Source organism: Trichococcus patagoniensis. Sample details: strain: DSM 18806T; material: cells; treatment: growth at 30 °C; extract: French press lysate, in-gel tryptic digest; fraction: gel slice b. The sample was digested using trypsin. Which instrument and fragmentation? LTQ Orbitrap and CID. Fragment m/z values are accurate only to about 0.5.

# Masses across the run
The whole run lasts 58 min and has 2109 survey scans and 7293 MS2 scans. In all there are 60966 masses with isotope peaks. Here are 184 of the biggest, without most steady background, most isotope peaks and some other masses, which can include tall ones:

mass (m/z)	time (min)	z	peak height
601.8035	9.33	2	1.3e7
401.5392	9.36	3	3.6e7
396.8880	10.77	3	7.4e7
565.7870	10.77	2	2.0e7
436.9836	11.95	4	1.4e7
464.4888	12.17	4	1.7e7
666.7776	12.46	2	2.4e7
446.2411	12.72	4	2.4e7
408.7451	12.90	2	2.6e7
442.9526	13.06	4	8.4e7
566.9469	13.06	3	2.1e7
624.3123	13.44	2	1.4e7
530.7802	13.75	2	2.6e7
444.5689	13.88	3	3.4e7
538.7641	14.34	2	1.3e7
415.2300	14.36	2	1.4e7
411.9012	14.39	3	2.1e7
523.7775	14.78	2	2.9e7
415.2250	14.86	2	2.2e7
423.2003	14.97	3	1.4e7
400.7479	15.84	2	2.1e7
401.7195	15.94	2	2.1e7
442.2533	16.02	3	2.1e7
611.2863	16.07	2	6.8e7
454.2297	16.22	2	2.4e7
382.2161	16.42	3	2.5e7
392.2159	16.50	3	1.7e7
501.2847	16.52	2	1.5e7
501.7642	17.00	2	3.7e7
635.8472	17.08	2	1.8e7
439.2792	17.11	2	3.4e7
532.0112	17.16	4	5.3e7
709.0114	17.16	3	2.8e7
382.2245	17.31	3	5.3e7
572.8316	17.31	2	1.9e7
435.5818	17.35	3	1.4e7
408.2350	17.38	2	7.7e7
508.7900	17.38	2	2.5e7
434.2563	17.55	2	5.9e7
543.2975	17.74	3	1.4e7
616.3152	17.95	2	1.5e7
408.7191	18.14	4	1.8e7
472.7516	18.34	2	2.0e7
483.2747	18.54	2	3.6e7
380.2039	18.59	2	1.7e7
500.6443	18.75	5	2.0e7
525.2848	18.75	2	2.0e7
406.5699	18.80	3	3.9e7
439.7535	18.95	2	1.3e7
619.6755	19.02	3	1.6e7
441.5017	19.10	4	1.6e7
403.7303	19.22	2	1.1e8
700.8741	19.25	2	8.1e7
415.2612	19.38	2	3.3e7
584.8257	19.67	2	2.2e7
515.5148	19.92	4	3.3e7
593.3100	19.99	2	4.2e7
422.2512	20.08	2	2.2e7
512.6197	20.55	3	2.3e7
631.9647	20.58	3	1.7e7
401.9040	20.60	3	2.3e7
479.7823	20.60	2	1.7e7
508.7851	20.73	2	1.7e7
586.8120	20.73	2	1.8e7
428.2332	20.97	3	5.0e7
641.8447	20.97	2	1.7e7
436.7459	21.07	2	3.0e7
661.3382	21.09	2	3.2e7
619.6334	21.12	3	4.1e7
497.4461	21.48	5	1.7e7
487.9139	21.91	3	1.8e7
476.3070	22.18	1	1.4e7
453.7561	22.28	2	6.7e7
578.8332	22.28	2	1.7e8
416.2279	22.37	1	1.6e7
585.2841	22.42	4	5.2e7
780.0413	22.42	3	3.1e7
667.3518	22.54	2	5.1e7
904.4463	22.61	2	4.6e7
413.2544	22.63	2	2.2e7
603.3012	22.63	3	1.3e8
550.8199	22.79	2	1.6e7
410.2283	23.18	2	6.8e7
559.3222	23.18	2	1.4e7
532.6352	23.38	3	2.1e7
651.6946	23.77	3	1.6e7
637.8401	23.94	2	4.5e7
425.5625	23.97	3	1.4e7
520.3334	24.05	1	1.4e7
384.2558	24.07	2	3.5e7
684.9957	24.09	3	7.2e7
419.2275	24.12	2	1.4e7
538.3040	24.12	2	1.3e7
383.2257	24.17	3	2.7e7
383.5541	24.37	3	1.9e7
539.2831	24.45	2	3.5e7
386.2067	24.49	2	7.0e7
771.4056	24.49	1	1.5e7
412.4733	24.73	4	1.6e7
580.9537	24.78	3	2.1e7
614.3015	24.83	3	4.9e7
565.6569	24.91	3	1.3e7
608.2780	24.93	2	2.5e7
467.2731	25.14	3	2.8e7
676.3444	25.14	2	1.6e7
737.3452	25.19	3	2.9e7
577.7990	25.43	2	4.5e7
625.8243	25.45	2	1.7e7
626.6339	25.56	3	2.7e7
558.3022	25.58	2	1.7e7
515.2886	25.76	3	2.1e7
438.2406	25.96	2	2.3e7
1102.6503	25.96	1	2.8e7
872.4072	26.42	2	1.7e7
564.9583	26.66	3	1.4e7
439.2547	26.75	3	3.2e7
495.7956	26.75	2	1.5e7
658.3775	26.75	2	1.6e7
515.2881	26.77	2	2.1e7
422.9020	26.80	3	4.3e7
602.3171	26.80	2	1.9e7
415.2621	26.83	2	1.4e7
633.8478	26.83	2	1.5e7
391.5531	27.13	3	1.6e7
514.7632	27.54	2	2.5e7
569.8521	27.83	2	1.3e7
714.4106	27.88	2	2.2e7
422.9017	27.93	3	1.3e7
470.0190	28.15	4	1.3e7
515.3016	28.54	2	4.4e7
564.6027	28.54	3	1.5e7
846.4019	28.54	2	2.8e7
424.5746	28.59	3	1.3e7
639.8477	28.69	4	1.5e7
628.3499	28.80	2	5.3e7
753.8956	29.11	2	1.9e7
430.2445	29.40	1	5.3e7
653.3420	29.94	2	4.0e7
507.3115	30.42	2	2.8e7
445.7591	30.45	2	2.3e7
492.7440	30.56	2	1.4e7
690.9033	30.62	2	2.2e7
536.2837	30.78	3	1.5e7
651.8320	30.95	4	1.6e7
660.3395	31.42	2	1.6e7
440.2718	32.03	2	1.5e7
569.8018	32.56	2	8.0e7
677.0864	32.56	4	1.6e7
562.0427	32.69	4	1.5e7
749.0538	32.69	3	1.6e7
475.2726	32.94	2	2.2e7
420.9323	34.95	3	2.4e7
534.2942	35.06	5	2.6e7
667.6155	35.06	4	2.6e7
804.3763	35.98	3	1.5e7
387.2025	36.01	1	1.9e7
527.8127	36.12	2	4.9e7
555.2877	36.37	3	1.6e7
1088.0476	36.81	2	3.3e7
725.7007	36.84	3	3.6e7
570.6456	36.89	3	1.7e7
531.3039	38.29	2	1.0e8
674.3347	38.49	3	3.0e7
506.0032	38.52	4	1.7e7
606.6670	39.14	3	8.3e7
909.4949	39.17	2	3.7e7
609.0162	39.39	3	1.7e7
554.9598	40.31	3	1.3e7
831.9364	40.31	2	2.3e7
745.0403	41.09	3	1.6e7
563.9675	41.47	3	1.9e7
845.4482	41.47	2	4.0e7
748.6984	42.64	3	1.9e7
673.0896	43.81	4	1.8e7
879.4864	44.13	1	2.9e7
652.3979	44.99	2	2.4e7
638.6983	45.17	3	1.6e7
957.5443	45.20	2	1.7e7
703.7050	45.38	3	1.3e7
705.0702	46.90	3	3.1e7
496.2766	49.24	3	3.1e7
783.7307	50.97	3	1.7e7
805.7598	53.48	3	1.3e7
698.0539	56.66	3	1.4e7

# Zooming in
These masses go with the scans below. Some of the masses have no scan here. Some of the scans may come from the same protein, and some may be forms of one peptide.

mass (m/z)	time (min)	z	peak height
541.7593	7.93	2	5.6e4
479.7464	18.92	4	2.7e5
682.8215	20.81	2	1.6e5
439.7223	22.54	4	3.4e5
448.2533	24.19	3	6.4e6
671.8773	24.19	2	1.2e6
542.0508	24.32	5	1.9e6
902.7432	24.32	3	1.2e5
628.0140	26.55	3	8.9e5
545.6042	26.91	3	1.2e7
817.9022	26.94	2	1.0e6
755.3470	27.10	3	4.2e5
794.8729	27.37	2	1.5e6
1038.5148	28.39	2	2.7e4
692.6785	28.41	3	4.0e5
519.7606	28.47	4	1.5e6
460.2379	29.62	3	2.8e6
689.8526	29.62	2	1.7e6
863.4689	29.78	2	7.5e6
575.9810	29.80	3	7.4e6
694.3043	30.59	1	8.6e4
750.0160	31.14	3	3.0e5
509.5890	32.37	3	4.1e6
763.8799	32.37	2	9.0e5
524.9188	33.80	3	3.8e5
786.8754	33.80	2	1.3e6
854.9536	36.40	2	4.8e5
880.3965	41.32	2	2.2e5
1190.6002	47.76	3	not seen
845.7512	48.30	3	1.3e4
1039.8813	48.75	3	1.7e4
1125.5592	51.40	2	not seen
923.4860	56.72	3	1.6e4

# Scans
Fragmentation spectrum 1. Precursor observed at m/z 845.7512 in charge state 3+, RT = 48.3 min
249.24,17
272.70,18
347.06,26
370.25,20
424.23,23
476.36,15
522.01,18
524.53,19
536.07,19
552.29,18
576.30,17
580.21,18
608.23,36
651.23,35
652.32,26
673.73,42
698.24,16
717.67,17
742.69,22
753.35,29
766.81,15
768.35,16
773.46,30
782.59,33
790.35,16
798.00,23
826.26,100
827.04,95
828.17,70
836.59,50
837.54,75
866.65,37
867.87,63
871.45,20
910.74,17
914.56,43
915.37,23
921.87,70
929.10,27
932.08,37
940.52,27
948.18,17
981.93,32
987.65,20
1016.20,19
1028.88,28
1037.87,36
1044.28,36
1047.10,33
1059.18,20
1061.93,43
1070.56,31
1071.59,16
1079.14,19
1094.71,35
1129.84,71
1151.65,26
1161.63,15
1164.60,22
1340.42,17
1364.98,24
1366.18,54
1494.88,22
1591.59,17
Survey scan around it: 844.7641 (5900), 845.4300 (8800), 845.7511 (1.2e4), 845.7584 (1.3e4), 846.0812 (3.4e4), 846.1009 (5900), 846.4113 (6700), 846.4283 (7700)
Fragment matches: 347.06 [y3], 698.24 [b11²⁺], 773.46 [y7-H2O], 798.00 [y14²⁺], 837.54 [b13²⁺], 987.65 [y17²⁺], 1044.28 [y18²⁺], 1094.71 [b18²⁺], 1151.65 [b19²⁺ or b9-H2O]
Leading candidate: ERYISEYDLPEYDAMVLTLSK (0.90)

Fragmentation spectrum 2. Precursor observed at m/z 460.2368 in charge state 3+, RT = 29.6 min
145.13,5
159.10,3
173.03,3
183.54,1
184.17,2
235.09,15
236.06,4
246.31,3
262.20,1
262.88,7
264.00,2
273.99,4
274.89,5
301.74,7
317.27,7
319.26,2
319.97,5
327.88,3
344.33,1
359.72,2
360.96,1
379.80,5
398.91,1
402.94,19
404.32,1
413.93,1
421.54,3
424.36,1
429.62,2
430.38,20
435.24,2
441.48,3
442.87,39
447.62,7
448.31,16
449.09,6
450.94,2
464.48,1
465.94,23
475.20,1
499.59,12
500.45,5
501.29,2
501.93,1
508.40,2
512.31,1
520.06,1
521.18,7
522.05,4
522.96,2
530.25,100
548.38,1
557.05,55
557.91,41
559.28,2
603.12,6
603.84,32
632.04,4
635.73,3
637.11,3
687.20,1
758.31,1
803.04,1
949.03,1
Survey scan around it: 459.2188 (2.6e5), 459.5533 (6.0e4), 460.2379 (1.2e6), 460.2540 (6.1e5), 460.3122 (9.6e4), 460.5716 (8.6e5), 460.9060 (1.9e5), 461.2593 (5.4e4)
Fragment matches: 145.13 [a2], 159.10 [y3²⁺], 173.03 [b2], 317.27 [y3], 319.97 [b3], 379.80 [y7²⁺], 402.94 [y11³⁺], 430.38 [y8²⁺ or y4], 465.94 [y9²⁺], 530.25 [y10²⁺], 603.84 [y11²⁺]
Leading candidate: DGFEATAEKLAAR (0.99)

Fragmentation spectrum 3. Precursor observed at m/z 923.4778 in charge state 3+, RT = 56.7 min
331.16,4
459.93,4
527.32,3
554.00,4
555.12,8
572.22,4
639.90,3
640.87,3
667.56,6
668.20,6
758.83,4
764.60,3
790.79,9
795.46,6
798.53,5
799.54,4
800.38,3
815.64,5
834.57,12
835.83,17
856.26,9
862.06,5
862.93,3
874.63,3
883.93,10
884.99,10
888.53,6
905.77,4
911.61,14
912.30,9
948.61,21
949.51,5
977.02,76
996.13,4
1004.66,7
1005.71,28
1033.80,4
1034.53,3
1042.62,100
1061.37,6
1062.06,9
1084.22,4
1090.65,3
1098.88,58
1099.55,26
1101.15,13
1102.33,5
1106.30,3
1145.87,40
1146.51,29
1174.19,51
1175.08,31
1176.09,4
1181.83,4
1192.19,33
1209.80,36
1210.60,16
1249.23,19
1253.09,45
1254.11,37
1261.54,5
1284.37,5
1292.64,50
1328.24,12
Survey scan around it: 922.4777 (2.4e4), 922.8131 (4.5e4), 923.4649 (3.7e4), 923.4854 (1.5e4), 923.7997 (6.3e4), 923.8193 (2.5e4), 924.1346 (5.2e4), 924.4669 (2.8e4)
Fragment matches: 555.12 [b5-NH3], 572.22 [b5], 790.79 [y14²⁺], 834.57 [y15²⁺], 856.26 [b8-NH3 or y23-H2O³⁺], 883.93 [y16²⁺], 948.61 [y17²⁺], 977.02 [y18²⁺], 1042.62 [y19²⁺], 1098.88 [y20²⁺], 1192.19 [y21²⁺], 1249.23 [y22²⁺], 1292.64 [y23²⁺], 1328.24 [y24²⁺]
Leading candidate: LASNWLMGEVSAYLNSEKVELADTK (0.90)

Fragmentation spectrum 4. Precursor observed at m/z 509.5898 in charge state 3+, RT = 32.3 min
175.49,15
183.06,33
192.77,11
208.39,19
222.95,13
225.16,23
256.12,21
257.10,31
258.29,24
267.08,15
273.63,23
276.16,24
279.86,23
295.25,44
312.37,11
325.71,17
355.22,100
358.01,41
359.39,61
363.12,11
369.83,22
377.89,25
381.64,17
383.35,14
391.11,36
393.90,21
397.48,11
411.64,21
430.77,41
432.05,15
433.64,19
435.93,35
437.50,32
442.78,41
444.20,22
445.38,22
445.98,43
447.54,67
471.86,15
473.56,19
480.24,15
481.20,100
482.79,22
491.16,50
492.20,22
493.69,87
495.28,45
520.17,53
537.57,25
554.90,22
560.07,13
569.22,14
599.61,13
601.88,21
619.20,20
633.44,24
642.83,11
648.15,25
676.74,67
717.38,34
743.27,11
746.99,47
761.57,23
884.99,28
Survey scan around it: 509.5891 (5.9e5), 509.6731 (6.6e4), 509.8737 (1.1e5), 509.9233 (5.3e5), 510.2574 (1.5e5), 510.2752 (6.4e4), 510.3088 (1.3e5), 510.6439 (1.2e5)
Fragment matches: 276.16 [b2], 381.64 [y6²⁺], 447.54 [b7²⁺], 520.17 [y4 or b4], 554.90 [b9²⁺], 619.20 [b5], 633.44 [y5], 676.74 [b11²⁺], 761.57 [y6]
Leading candidate: FKEDVFQLTDER (0.95)

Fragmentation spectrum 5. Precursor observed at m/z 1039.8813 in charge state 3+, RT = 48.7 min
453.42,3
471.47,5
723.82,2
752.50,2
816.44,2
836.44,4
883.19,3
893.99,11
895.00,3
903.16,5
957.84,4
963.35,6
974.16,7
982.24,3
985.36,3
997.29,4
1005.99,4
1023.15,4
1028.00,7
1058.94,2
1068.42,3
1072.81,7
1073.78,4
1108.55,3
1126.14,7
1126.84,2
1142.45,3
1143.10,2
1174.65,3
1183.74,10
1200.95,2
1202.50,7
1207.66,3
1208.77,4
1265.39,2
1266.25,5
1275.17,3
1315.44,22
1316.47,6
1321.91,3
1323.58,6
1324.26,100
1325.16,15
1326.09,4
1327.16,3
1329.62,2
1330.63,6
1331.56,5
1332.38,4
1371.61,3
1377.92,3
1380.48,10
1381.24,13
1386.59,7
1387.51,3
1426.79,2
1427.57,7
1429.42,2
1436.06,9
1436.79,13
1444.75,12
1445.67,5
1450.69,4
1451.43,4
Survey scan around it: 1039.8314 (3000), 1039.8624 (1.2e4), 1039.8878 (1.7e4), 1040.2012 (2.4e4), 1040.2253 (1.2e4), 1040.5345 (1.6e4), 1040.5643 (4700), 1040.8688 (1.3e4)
Fragment matches: no ion series assigned
Leading candidate: unassigned

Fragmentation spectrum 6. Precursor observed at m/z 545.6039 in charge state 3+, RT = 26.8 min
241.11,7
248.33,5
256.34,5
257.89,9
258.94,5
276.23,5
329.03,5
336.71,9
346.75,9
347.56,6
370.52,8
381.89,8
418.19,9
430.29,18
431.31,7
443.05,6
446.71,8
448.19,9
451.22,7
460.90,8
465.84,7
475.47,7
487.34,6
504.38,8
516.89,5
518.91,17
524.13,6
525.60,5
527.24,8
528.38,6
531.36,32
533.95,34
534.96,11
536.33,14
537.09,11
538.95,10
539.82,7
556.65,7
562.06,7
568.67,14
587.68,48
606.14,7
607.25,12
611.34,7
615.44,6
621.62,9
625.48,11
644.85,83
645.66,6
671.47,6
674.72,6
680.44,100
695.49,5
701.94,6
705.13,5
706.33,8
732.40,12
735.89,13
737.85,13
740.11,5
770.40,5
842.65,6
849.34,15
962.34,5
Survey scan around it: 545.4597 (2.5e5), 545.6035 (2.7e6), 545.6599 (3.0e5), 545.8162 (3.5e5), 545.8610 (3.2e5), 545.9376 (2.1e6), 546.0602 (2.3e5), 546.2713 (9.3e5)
Fragment matches: 430.29 [y11³⁺], 465.84 [b8²⁺], 531.36 [y9²⁺], 587.68 [y10²⁺ or b10²⁺], 607.25 [b11-H2O²⁺], 644.85 [y11²⁺], 680.44 [y12²⁺ or b12²⁺], 735.89 [b13-H2O²⁺], 737.85 [y13²⁺]
Leading candidate: C[+57.0215]DANISIRPFGQEK (0.99)

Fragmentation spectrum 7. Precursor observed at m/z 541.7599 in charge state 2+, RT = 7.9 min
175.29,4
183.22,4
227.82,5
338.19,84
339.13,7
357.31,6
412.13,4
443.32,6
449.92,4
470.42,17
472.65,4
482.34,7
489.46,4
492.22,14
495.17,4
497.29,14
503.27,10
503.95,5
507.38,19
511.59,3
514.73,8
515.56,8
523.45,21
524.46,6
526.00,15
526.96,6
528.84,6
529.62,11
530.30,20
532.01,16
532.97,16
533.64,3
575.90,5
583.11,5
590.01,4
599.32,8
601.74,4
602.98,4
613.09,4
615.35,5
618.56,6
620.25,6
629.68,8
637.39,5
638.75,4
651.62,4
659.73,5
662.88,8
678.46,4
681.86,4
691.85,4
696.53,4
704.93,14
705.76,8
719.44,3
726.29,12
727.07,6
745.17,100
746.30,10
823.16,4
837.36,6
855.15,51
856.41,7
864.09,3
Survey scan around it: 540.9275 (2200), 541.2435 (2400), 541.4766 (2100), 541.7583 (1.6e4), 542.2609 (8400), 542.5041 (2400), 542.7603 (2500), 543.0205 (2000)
Fragment matches: 338.19 [y2], 492.22 [y8²⁺], 532.97 [precursor-H2O²⁺], 726.29 [y6], 745.17 [b7], 746.30 [b7+i], 837.36 [y7-H2O], 855.15 [y7]
Leading candidate: VKEGESDYR (0.95)

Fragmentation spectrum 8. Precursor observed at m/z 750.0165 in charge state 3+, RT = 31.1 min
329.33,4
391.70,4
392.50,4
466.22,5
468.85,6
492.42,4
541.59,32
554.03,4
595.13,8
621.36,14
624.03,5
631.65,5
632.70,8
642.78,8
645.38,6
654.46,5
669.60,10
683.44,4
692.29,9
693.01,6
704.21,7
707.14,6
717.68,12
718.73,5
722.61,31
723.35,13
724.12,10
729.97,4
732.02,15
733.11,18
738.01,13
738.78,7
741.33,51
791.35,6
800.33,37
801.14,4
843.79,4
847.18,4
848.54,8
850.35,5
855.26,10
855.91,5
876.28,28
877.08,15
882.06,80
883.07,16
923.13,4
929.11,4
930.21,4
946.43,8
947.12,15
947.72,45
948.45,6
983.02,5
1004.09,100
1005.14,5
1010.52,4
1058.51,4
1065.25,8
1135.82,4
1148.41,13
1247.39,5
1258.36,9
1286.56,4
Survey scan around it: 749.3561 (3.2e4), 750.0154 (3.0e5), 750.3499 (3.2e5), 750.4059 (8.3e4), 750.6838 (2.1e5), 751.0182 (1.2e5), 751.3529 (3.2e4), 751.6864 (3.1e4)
Fragment matches: 466.22 [y4], 492.42 [y8²⁺], 541.59 [y9²⁺], 595.13 [y5], 621.36 [a5], 642.78 [y11²⁺], 669.60 [y17³⁺], 692.29 [y12²⁺], 800.33 [y14²⁺], 855.26 [y7], 882.06 [y15²⁺], 946.43 [b8-H2O], 947.72 [y16²⁺], 1004.09 [y17²⁺]
Leading candidate: QIIMYTDVSDVKMEEGSM[+15.9949]R (0.99)

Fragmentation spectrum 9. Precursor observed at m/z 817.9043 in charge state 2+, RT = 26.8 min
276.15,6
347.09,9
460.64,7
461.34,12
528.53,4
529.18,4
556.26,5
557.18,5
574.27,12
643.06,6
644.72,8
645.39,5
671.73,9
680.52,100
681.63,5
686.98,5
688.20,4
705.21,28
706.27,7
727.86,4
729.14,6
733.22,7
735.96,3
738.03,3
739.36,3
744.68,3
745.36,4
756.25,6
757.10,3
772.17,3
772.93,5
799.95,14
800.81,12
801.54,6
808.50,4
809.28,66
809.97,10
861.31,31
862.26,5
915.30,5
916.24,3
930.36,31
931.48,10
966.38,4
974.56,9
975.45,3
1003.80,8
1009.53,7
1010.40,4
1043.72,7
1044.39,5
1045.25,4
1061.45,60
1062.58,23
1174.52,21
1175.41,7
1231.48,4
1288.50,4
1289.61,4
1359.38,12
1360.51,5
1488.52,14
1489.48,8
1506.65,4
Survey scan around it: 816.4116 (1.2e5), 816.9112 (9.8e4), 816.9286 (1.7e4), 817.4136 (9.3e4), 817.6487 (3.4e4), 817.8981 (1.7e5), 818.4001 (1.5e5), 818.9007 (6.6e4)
Fragment matches: 347.09 [b3], 461.34 [y4 or b4], 556.26 [b5-H2O], 557.18 [b5-NH3], 574.27 [b5], 643.06 [b6-H2O], 644.72 [y11²⁺], 680.52 [y12²⁺ or b12²⁺], 705.21 [y6], 706.27 [y6+i], 738.03 [y13²⁺], 756.25 [b7-H2O], 809.28 [precursor-H2O²⁺], 861.31 [y7], 862.26 [y7+i], 930.36 [b8], 931.48 [b8+i], 974.56 [y8], 975.45 [y8+i], 1009.53 [b9-H2O], 1044.39 [y9-NH3], 1045.25 [y9-NH3+i], 1061.45 [y9], 1062.58 [y9+i], 1174.52 [y10 or b10], 1231.48 [b11], 1288.50 [y11], 1289.61 [y11+i], 1359.38 [b12 or y12], 1488.52 [b13], 1489.48 [b13+i]
Leading candidate: C[+57.0215]DANISIRPFGQEK (0.99)

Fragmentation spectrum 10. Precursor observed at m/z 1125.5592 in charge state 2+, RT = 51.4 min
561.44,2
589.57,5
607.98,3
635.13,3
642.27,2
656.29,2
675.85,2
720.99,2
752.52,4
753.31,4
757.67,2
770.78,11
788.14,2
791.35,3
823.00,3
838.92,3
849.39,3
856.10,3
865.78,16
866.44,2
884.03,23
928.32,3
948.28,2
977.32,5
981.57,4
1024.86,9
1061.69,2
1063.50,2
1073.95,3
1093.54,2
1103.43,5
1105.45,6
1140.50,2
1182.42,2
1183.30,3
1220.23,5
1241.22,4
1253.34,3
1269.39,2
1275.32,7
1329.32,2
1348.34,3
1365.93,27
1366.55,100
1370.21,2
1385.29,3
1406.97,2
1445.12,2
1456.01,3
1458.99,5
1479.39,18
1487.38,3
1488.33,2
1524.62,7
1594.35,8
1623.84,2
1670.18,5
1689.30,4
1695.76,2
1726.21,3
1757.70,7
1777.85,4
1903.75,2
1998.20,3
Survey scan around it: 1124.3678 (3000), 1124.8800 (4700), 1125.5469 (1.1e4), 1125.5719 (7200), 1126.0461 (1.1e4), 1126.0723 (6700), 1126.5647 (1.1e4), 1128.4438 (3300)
Fragment matches: 635.13 [y11²⁺], 642.27 [y6-H2O], 791.35 [y7], 856.10 [a7], 884.03 [b7], 977.32 [y9], 1140.50 [y10], 1269.39 [y11], 1348.34 [y12-H2O], 1366.55 [y12], 1370.21 [b11-H2O], 1479.39 [y13], 1594.35 [y14], 1689.30 [b14], 1757.70 [y15], 1903.75 [b16]
Leading candidate: YISEYDLPEYDAMVLTLSK (0.99)

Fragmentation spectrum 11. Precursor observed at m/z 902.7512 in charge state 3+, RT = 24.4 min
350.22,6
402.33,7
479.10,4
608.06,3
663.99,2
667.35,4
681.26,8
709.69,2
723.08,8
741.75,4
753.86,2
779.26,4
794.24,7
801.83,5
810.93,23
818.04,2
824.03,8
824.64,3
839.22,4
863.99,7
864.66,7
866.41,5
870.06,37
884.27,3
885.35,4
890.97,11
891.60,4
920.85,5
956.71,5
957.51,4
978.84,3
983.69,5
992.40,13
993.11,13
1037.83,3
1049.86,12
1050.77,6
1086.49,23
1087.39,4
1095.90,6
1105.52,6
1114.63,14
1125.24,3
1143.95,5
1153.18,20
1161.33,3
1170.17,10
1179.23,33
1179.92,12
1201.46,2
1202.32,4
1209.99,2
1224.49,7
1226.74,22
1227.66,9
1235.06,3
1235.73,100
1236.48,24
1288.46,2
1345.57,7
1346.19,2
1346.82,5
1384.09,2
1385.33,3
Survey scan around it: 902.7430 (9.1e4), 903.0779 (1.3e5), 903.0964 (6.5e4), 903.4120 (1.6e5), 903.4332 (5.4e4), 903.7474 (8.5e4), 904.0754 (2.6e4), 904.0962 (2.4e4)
Fragment matches: 350.22 [b3], 402.33 [y3], 479.10 [b4], 681.26 [b12²⁺], 741.75 [y13²⁺], 779.26 [y6], 794.24 [b7], 810.93 [b15²⁺], 866.41 [y7], 870.06 [y23³⁺], 920.85 [b17²⁺], 992.40 [y18²⁺], 1049.86 [y19²⁺], 1086.49 [y9], 1087.39 [y9+i], 1114.63 [y20²⁺], 1153.18 [b21²⁺], 1170.17 [y21-H2O²⁺], 1179.23 [y21²⁺], 1201.46 [y10], 1224.49 [b11], 1226.74 [y22-H2O²⁺], 1235.73 [y22²⁺], 1288.46 [y11], 1345.57 [y12]
Leading candidate: VHLEEDAGKNMHGSDGYSYVDLNR (0.99)

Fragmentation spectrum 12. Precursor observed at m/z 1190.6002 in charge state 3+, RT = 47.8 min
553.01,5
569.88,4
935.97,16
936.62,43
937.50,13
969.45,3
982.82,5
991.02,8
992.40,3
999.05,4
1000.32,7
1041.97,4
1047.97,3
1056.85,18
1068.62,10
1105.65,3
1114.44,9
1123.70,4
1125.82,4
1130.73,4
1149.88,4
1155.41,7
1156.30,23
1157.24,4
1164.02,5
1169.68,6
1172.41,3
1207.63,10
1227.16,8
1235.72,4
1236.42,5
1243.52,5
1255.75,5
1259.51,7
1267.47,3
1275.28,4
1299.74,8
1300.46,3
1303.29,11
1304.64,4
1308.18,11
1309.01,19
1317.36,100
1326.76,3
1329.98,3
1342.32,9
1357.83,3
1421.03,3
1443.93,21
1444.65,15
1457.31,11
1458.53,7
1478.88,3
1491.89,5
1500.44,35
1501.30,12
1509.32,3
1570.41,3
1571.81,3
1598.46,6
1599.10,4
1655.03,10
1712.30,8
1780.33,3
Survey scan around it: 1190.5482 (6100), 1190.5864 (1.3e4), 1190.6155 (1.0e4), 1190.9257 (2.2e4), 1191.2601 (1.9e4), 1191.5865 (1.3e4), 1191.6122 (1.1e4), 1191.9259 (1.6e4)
Fragment matches: 553.01 [y5-NH3], 936.62 [y9], 937.50 [y9+i], 991.02 [y18-H2O²⁺ or b19-H2O²⁺], 1056.85 [b20²⁺], 1068.62 [y30³⁺], 1114.44 [b21²⁺], 1156.30 [y11], 1157.24 [y11+i], 1207.63 [b22²⁺], 1235.72 [b23²⁺], 1255.75 [y23²⁺], 1308.18 [b24-H2O²⁺], 1317.36 [b24²⁺], 1342.32 [y12], 1357.83 [y25²⁺], 1443.93 [b27²⁺], 1457.31 [y13], 1500.44 [b28²⁺], 1570.41 [y14], 1598.46 [b30²⁺], 1655.03 [b31²⁺], 1712.30 [b32²⁺]
Leading candidate: MFSPSPAHFGAEPNTNTNVIDWGYPGVLPVINK (0.99)

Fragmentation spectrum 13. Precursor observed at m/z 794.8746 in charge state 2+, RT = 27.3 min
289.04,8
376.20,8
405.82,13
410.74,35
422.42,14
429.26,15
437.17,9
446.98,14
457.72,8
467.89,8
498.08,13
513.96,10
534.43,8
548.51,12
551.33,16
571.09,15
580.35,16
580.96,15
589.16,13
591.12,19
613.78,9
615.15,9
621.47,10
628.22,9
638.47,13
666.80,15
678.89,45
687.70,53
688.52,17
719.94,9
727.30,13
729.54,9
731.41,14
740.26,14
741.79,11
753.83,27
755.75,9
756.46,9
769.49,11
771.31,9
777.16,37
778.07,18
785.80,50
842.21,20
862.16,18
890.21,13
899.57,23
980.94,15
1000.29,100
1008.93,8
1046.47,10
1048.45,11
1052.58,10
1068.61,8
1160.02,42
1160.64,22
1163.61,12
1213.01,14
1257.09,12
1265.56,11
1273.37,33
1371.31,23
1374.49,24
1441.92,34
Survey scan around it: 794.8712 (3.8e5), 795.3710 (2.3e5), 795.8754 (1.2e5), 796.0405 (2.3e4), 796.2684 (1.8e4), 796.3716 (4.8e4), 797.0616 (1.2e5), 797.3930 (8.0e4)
Fragment matches: 289.04 [y3], 376.20 [y4], 429.26 [b4], 571.09 [b5-H2O], 580.35 [y6], 589.16 [b5], 678.89 [y13-H2O²⁺], 687.70 [y13²⁺], 727.30 [y7], 785.80 [precursor-H2O²⁺], 842.21 [y8], 862.16 [b8], 1000.29 [y10], 1048.45 [b10-H2O], 1160.02 [y11], 1273.37 [y12], 1371.31 [b13], 1374.49 [y13]
Leading candidate: TITLC[+57.0215]TGDM[+15.9949]GFSAAK (0.99)

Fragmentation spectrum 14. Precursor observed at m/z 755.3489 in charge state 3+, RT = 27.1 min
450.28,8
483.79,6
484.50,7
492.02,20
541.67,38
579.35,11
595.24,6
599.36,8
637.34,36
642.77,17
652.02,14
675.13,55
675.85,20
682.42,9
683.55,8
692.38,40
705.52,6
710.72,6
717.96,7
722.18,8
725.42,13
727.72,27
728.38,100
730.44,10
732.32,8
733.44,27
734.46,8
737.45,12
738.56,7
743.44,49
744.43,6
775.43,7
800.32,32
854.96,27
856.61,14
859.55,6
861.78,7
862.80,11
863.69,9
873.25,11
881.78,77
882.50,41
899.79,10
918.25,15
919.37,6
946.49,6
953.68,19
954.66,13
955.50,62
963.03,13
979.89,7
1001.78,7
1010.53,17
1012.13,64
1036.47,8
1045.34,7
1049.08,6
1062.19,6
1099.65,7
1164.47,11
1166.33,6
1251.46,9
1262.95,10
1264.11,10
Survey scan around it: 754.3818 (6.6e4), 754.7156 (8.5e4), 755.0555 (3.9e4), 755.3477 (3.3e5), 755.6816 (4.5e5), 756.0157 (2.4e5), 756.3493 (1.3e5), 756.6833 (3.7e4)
Relative to scan 8, the neutral mass is about 16.00 Da heavier. Recurring here: that scan's y9²⁺, y11²⁺, y12²⁺, y14²⁺ and y15²⁺. Shifted by that mass, divided by the ion's charge: that scan's y16²⁺ to 955.50, y17²⁺ to 1012.13, y17³⁺ to 675.13.
Fragment matches: 450.28 [y4], 541.67 [y9²⁺], 579.35 [y5], 599.36 [y10²⁺], 637.34 [y16³⁺ or a5], 642.77 [y11²⁺], 675.13 [y17³⁺], 692.38 [y12²⁺], 705.52 [b12²⁺], 800.32 [y14²⁺], 881.78 [y15²⁺], 946.49 [y16-H2O²⁺], 955.50 [y16²⁺], 979.89 [b17²⁺], 1012.13 [y17²⁺], 1036.47 [b18-H2O²⁺], 1045.34 [b18²⁺]
Leading candidate: QIIM[+15.9949]YTDVSDVKM[+15.9949]EEGSMR (0.85); else QIIM[+15.9949]YTDVSDVKMEEGSM[+15.9949]R (0.10)
Localization is not certain.

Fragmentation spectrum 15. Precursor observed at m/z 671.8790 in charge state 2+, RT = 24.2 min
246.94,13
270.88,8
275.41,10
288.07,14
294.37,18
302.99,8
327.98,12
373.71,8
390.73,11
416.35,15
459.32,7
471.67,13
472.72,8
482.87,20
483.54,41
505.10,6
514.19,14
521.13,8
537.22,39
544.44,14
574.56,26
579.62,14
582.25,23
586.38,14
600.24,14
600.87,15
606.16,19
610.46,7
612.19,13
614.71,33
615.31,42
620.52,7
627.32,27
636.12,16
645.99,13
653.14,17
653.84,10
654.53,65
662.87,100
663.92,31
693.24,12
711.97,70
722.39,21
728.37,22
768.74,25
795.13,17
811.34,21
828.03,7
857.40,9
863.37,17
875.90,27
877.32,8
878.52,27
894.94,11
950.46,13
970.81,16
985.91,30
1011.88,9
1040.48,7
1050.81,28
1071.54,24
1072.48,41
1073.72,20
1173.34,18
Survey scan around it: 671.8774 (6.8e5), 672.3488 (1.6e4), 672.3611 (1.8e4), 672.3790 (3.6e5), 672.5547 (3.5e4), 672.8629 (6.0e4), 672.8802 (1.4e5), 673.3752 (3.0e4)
Fragment matches: 270.88 [b3], 302.99 [y2], 416.35 [y3], 537.22 [y9²⁺], 544.44 [y4], 586.38 [y10²⁺], 614.71 [y11²⁺], 615.31 [y5 or b6], 662.87 [precursor-H2O²⁺], 728.37 [b7 or y6], 857.40 [y7], 1040.48 [b10], 1072.48 [y9]
Leading candidate: NGVSQEIAQLKR (0.99)

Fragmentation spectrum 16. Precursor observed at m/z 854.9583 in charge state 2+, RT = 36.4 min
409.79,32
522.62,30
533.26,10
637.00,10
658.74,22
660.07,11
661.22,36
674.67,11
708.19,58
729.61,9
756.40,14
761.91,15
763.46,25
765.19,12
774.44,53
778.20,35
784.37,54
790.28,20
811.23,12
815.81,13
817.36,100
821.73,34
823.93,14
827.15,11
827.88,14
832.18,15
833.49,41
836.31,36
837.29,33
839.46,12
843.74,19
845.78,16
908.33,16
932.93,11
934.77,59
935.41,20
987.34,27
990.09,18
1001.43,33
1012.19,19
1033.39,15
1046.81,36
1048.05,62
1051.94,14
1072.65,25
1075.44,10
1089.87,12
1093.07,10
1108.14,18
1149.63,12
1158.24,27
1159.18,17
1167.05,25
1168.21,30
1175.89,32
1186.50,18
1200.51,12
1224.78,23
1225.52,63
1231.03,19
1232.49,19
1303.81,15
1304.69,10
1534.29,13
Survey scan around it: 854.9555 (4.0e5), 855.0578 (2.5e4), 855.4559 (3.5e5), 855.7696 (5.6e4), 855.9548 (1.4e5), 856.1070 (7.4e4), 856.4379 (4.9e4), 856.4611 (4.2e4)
Fragment matches: 533.26 [y4], 637.00 [b6], 661.22 [y5], 708.19 [b7], 756.40 [y6-H2O], 765.19 [b8], 774.44 [y6], 845.78 [precursor-H2O²⁺], 935.41 [b10], 1001.43 [y9], 1072.65 [y10], 1186.50 [y11]
Leading candidate: [-17.0265]-QAQVLNAGGIIQQETR (0.99)

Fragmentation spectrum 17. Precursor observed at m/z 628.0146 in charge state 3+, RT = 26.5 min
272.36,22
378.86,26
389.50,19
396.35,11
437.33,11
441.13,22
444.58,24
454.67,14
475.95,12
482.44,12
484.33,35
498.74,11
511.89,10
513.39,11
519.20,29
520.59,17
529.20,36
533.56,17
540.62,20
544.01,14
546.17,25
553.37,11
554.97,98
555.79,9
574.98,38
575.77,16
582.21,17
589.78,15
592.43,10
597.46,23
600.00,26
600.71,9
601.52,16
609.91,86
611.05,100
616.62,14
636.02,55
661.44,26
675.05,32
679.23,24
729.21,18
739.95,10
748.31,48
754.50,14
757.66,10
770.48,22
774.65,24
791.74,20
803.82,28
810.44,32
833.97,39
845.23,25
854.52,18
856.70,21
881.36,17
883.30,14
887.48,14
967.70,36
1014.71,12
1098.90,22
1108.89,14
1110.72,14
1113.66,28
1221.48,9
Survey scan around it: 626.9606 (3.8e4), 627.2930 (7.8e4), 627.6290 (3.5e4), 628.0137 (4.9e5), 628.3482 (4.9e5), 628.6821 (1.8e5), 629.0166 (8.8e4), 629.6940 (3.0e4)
Relative to scan 16, this peptide measures about 173.12 Da heavier. Recurring here: scan 16's y5 and y6. Shifted by that mass: scan 16's b6 to 810.44 (b7 here), b10 to 1108.89 (b11 here).
Fragment matches: 444.58 [y7²⁺], 484.33 [b4], 498.74 [b10²⁺], 554.97 [b11²⁺], 661.44 [y5], 774.65 [y6], 810.44 [b7], 854.52 [b16²⁺ or y16-H2O²⁺], 887.48 [y7], 1108.89 [b11]
Leading candidate: RQAQVLNAGGIIQQETR (0.99)

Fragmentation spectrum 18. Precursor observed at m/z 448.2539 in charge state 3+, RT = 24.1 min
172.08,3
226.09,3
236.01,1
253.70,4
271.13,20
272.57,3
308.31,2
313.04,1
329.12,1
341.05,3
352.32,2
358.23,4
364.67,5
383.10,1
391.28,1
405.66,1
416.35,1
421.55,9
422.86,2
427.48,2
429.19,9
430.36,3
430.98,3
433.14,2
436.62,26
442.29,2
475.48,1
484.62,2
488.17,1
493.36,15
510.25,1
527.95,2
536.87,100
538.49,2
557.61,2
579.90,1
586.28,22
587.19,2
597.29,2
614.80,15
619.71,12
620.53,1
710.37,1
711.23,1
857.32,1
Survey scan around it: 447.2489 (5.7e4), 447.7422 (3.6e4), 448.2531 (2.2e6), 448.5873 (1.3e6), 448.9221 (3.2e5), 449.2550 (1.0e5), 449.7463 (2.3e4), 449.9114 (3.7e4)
Same neutral mass as scan 15, at another charge and at about the same time. Shared peaks include scan 15's b3, y9²⁺, y10²⁺ and y11²⁺.
Fragment matches: 172.08 [b2], 271.13 [b3], 272.57 [y4²⁺], 341.05 [b4-NH3], 358.23 [b4], 429.19 [y7²⁺], 493.36 [y8²⁺], 527.95 [y9-H2O²⁺], 536.87 [y9²⁺], 586.28 [y10²⁺], 614.80 [y11²⁺]
Leading candidate: NGVSQEIAQLKR (0.99)

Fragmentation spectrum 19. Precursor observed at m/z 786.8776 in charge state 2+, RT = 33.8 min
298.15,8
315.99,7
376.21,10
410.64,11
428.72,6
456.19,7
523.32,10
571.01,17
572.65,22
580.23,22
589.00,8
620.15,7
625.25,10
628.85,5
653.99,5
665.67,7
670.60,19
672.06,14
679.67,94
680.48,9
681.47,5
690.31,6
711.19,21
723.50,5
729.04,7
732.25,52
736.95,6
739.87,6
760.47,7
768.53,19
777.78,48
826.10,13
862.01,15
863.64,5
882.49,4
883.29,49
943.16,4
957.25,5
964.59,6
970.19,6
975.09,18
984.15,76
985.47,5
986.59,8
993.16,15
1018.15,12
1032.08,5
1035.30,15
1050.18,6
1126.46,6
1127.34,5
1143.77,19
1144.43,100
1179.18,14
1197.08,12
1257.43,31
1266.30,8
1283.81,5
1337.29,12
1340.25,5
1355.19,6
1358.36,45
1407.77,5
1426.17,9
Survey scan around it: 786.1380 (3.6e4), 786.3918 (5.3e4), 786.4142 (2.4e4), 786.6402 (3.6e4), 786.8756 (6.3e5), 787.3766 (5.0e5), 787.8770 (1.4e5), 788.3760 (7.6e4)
Compared with scan 13, this peptide measures about 15.99 Da lighter. The peaks in common include scan 13's b5, b8, y4 and y6. Shifted by that mass: scan 13's b13 to 1355.19, y7 to 711.19, y8 to 826.10, y10 to 984.15, y11 to 1144.43.
Fragment matches: 315.99 [b3], 376.21 [y4], 523.32 [y5], 571.01 [b5-H2O], 572.65 [y11²⁺], 580.23 [y6], 589.00 [b5], 670.60 [y13-H2O²⁺], 672.06 [b6-H2O], 679.67 [y13²⁺], 690.31 [b6], 711.19 [y7], 729.04 [b7-H2O], 777.78 [precursor-H2O²⁺], 826.10 [y8], 862.01 [b8], 883.29 [y9], 975.09 [b9-H2O], 984.15 [y10], 993.16 [b9], 1032.08 [b10-H2O], 1050.18 [b10], 1144.43 [y11], 1179.18 [b11-H2O], 1197.08 [b11], 1257.43 [y12], 1266.30 [b12-H2O], 1337.29 [b13-H2O], 1340.25 [y13-H2O], 1355.19 [b13], 1358.36 [y13], 1426.17 [b14]
Leading candidate: TITLC[+57.0215]TGDMGFSAAK (0.99)

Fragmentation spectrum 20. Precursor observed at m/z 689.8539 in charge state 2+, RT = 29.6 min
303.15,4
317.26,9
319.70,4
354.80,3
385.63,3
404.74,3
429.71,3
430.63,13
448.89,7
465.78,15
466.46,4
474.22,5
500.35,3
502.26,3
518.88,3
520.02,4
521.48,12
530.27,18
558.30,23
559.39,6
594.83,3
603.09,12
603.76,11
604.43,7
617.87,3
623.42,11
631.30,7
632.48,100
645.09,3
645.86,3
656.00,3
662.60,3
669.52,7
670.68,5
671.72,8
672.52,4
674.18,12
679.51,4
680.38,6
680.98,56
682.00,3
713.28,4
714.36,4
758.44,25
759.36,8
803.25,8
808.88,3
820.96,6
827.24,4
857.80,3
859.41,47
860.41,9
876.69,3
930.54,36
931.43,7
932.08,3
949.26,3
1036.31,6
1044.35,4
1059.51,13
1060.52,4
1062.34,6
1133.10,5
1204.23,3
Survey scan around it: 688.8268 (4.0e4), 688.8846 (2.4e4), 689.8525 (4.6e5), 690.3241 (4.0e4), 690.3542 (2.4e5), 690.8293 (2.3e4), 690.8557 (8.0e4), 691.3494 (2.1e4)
Same neutral mass as scan 2, at another charge and at about the same time. The peaks in common include scan 2's y3, y9²⁺, y10²⁺ and y11²⁺.
Fragment matches: 317.26 [y3], 430.63 [y8²⁺], 465.78 [y9²⁺], 502.26 [b5-H2O], 521.48 [y10-H2O²⁺], 530.27 [y10²⁺], 558.30 [y5], 559.39 [y5+i], 603.76 [y11²⁺], 623.42 [y12-H2O²⁺], 632.48 [y12²⁺], 674.18 [b7-H2O], 680.98 [precursor-H2O²⁺], 758.44 [y7], 759.36 [y7+i], 803.25 [b8-H2O], 859.41 [y8], 860.41 [y8+i], 930.54 [y9], 1059.51 [y10], 1060.52 [y10+i]
Leading candidate: DGFEATAEKLAAR (0.99)

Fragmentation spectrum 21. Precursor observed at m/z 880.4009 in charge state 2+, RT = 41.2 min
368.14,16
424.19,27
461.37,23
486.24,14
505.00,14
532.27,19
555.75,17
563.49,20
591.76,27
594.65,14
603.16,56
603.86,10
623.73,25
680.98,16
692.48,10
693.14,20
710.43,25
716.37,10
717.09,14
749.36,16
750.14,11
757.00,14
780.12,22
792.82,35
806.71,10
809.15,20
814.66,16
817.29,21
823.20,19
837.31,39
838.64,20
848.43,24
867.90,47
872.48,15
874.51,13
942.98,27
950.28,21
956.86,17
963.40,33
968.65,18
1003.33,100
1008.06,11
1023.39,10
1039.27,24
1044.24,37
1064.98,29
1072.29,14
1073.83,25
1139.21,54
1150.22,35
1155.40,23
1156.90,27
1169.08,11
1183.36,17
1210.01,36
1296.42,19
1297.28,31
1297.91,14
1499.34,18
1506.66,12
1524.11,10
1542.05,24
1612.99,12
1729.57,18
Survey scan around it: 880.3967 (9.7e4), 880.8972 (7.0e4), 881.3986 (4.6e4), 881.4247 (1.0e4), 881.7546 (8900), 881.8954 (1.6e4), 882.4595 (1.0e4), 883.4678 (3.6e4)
Fragment matches: 532.27 [y6], 603.16 [y7], 716.37 [y8], 757.00 [b6], 817.29 [y9], 874.51 [y10], 1003.33 [y11], 1044.24 [b9], 1139.21 [b10-H2O], 1150.22 [y12], 1297.28 [y13], 1499.34 [y15]
Leading candidate: EMSDFFEGTLAAGADAK (0.99)

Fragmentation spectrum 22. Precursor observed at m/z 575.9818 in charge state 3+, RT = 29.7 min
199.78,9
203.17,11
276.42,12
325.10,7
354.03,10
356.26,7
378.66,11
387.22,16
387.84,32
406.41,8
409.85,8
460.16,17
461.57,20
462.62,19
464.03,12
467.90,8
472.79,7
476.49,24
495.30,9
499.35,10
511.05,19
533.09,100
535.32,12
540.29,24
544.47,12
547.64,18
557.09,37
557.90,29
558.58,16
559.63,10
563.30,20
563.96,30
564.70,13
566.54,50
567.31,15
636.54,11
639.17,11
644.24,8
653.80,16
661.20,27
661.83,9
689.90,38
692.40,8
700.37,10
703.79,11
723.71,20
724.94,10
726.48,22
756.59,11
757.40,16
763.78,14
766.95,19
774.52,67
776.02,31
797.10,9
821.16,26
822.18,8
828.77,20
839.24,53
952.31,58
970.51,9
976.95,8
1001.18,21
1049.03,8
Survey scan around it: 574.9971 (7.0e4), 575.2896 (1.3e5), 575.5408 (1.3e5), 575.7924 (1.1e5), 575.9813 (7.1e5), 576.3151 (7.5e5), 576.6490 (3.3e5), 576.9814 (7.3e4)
Against scan 16, the neutral mass is about 17.02 Da heavier. Recurring here: scan 16's y4, y5 and y6. Shifted by that mass: scan 16's b10 to 952.31.
Fragment matches: 199.78 [b2], 203.17 [y3²⁺], 387.84 [y6²⁺], 409.85 [b4-NH3], 472.79 [y8²⁺], 476.49 [b10²⁺], 533.09 [y4], 540.29 [b5], 644.24 [y5-NH3], 661.20 [y5], 763.78 [y14²⁺], 774.52 [y6], 776.02 [b15²⁺], 839.24 [b9], 952.31 [b10]
Leading candidate: QAQVLNAGGIIQQETR (0.99)

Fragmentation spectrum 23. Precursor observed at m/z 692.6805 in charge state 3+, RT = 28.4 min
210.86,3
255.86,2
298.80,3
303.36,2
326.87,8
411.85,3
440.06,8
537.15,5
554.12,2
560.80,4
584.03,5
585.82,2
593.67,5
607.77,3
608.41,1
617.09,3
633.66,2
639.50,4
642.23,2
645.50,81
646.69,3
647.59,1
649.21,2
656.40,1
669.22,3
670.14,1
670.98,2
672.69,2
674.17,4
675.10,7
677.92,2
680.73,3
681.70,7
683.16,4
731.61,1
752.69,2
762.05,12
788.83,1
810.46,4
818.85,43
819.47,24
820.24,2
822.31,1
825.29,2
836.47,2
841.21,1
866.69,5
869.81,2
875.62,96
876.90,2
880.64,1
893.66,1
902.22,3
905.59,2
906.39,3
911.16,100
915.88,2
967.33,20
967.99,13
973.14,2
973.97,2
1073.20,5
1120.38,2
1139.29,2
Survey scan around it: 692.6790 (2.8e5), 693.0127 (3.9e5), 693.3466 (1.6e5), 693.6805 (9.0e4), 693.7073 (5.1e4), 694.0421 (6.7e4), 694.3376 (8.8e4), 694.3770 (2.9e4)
Fragment matches: 303.36 [y2], 560.80 [y9²⁺], 645.50 [y16³⁺], 762.05 [y12²⁺], 818.85 [y13²⁺], 875.62 [y14²⁺], 911.16 [y15²⁺], 967.33 [y16²⁺], 1120.38 [y9]
Leading candidate: AALALNC[+57.0215]EISTETHFDRK (0.99)

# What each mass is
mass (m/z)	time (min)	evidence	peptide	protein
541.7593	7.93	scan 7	VKEGESDYR	gatB
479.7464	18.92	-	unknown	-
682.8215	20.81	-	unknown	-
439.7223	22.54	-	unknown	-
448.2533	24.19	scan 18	NGVSQEIAQLKR	serS
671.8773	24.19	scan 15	NGVSQEIAQLKR	serS
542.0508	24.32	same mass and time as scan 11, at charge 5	VHLEEDAGKNMHGSDGYSYVDLNR	gatB
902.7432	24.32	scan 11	VHLEEDAGKNMHGSDGYSYVDLNR	gatB
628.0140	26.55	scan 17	RQAQVLNAGGIIQQETR	gatB
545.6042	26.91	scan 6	C[+57.0215]DANISIRPFGQEK	gatB
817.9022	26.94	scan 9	C[+57.0215]DANISIRPFGQEK	gatB
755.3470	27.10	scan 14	QIIM[+15.9949]YTDVSDVKM[+15.9949]EEGSMR (site uncertain)	gatB
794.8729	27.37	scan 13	TITLC[+57.0215]TGDM[+15.9949]GFSAAK	serS
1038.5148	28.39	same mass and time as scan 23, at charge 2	AALALNC[+57.0215]EISTETHFDRK	gatB
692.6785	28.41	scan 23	AALALNC[+57.0215]EISTETHFDRK	gatB
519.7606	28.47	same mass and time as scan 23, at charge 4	AALALNC[+57.0215]EISTETHFDRK	gatB
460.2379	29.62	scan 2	DGFEATAEKLAAR	serS
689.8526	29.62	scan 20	DGFEATAEKLAAR	serS
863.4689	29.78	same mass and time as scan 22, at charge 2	QAQVLNAGGIIQQETR	gatB
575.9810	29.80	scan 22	QAQVLNAGGIIQQETR	gatB
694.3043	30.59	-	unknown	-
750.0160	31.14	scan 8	QIIMYTDVSDVKMEEGSM[+15.9949]R	gatB
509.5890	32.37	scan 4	FKEDVFQLTDER	serS
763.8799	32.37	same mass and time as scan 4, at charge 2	FKEDVFQLTDER	serS
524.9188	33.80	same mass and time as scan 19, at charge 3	TITLC[+57.0215]TGDMGFSAAK	serS
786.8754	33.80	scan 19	TITLC[+57.0215]TGDMGFSAAK	serS
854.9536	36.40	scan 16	[-17.0265]-QAQVLNAGGIIQQETR	gatB
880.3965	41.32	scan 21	EMSDFFEGTLAAGADAK	gatB
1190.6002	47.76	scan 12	MFSPSPAHFGAEPNTNTNVIDWGYPGVLPVINK	gatB
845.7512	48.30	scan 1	ERYISEYDLPEYDAMVLTLSK	gatB
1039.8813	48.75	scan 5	unknown	-
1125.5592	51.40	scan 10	YISEYDLPEYDAMVLTLSK	gatB
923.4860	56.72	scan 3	LASNWLMGEVSAYLNSEKVELADTK	gatB

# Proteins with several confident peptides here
- Scans 1, 3, 6, 7, 8, 9, 10, 11, 12, 14, 16, 17, 21, 22 and 23: 12 peptides of Aspartyl/glutamyl-tRNA(Asn/Gln) amidotransferase subunit B (gatB, A0A2T5IMB8). These scans cover residues 21-53, 62-79, 121-144, 173-205, 231-247, 261-269 and 302-364 of its 476 residues.
- Scans 2, 4, 13, 15, 18, 19 and 20: 4 peptides of Serine--tRNA ligase (serS, A0A2T5IIC9). These scans cover residues 9-21, 53-64, 214-225 and 320-334 of its 433 residues.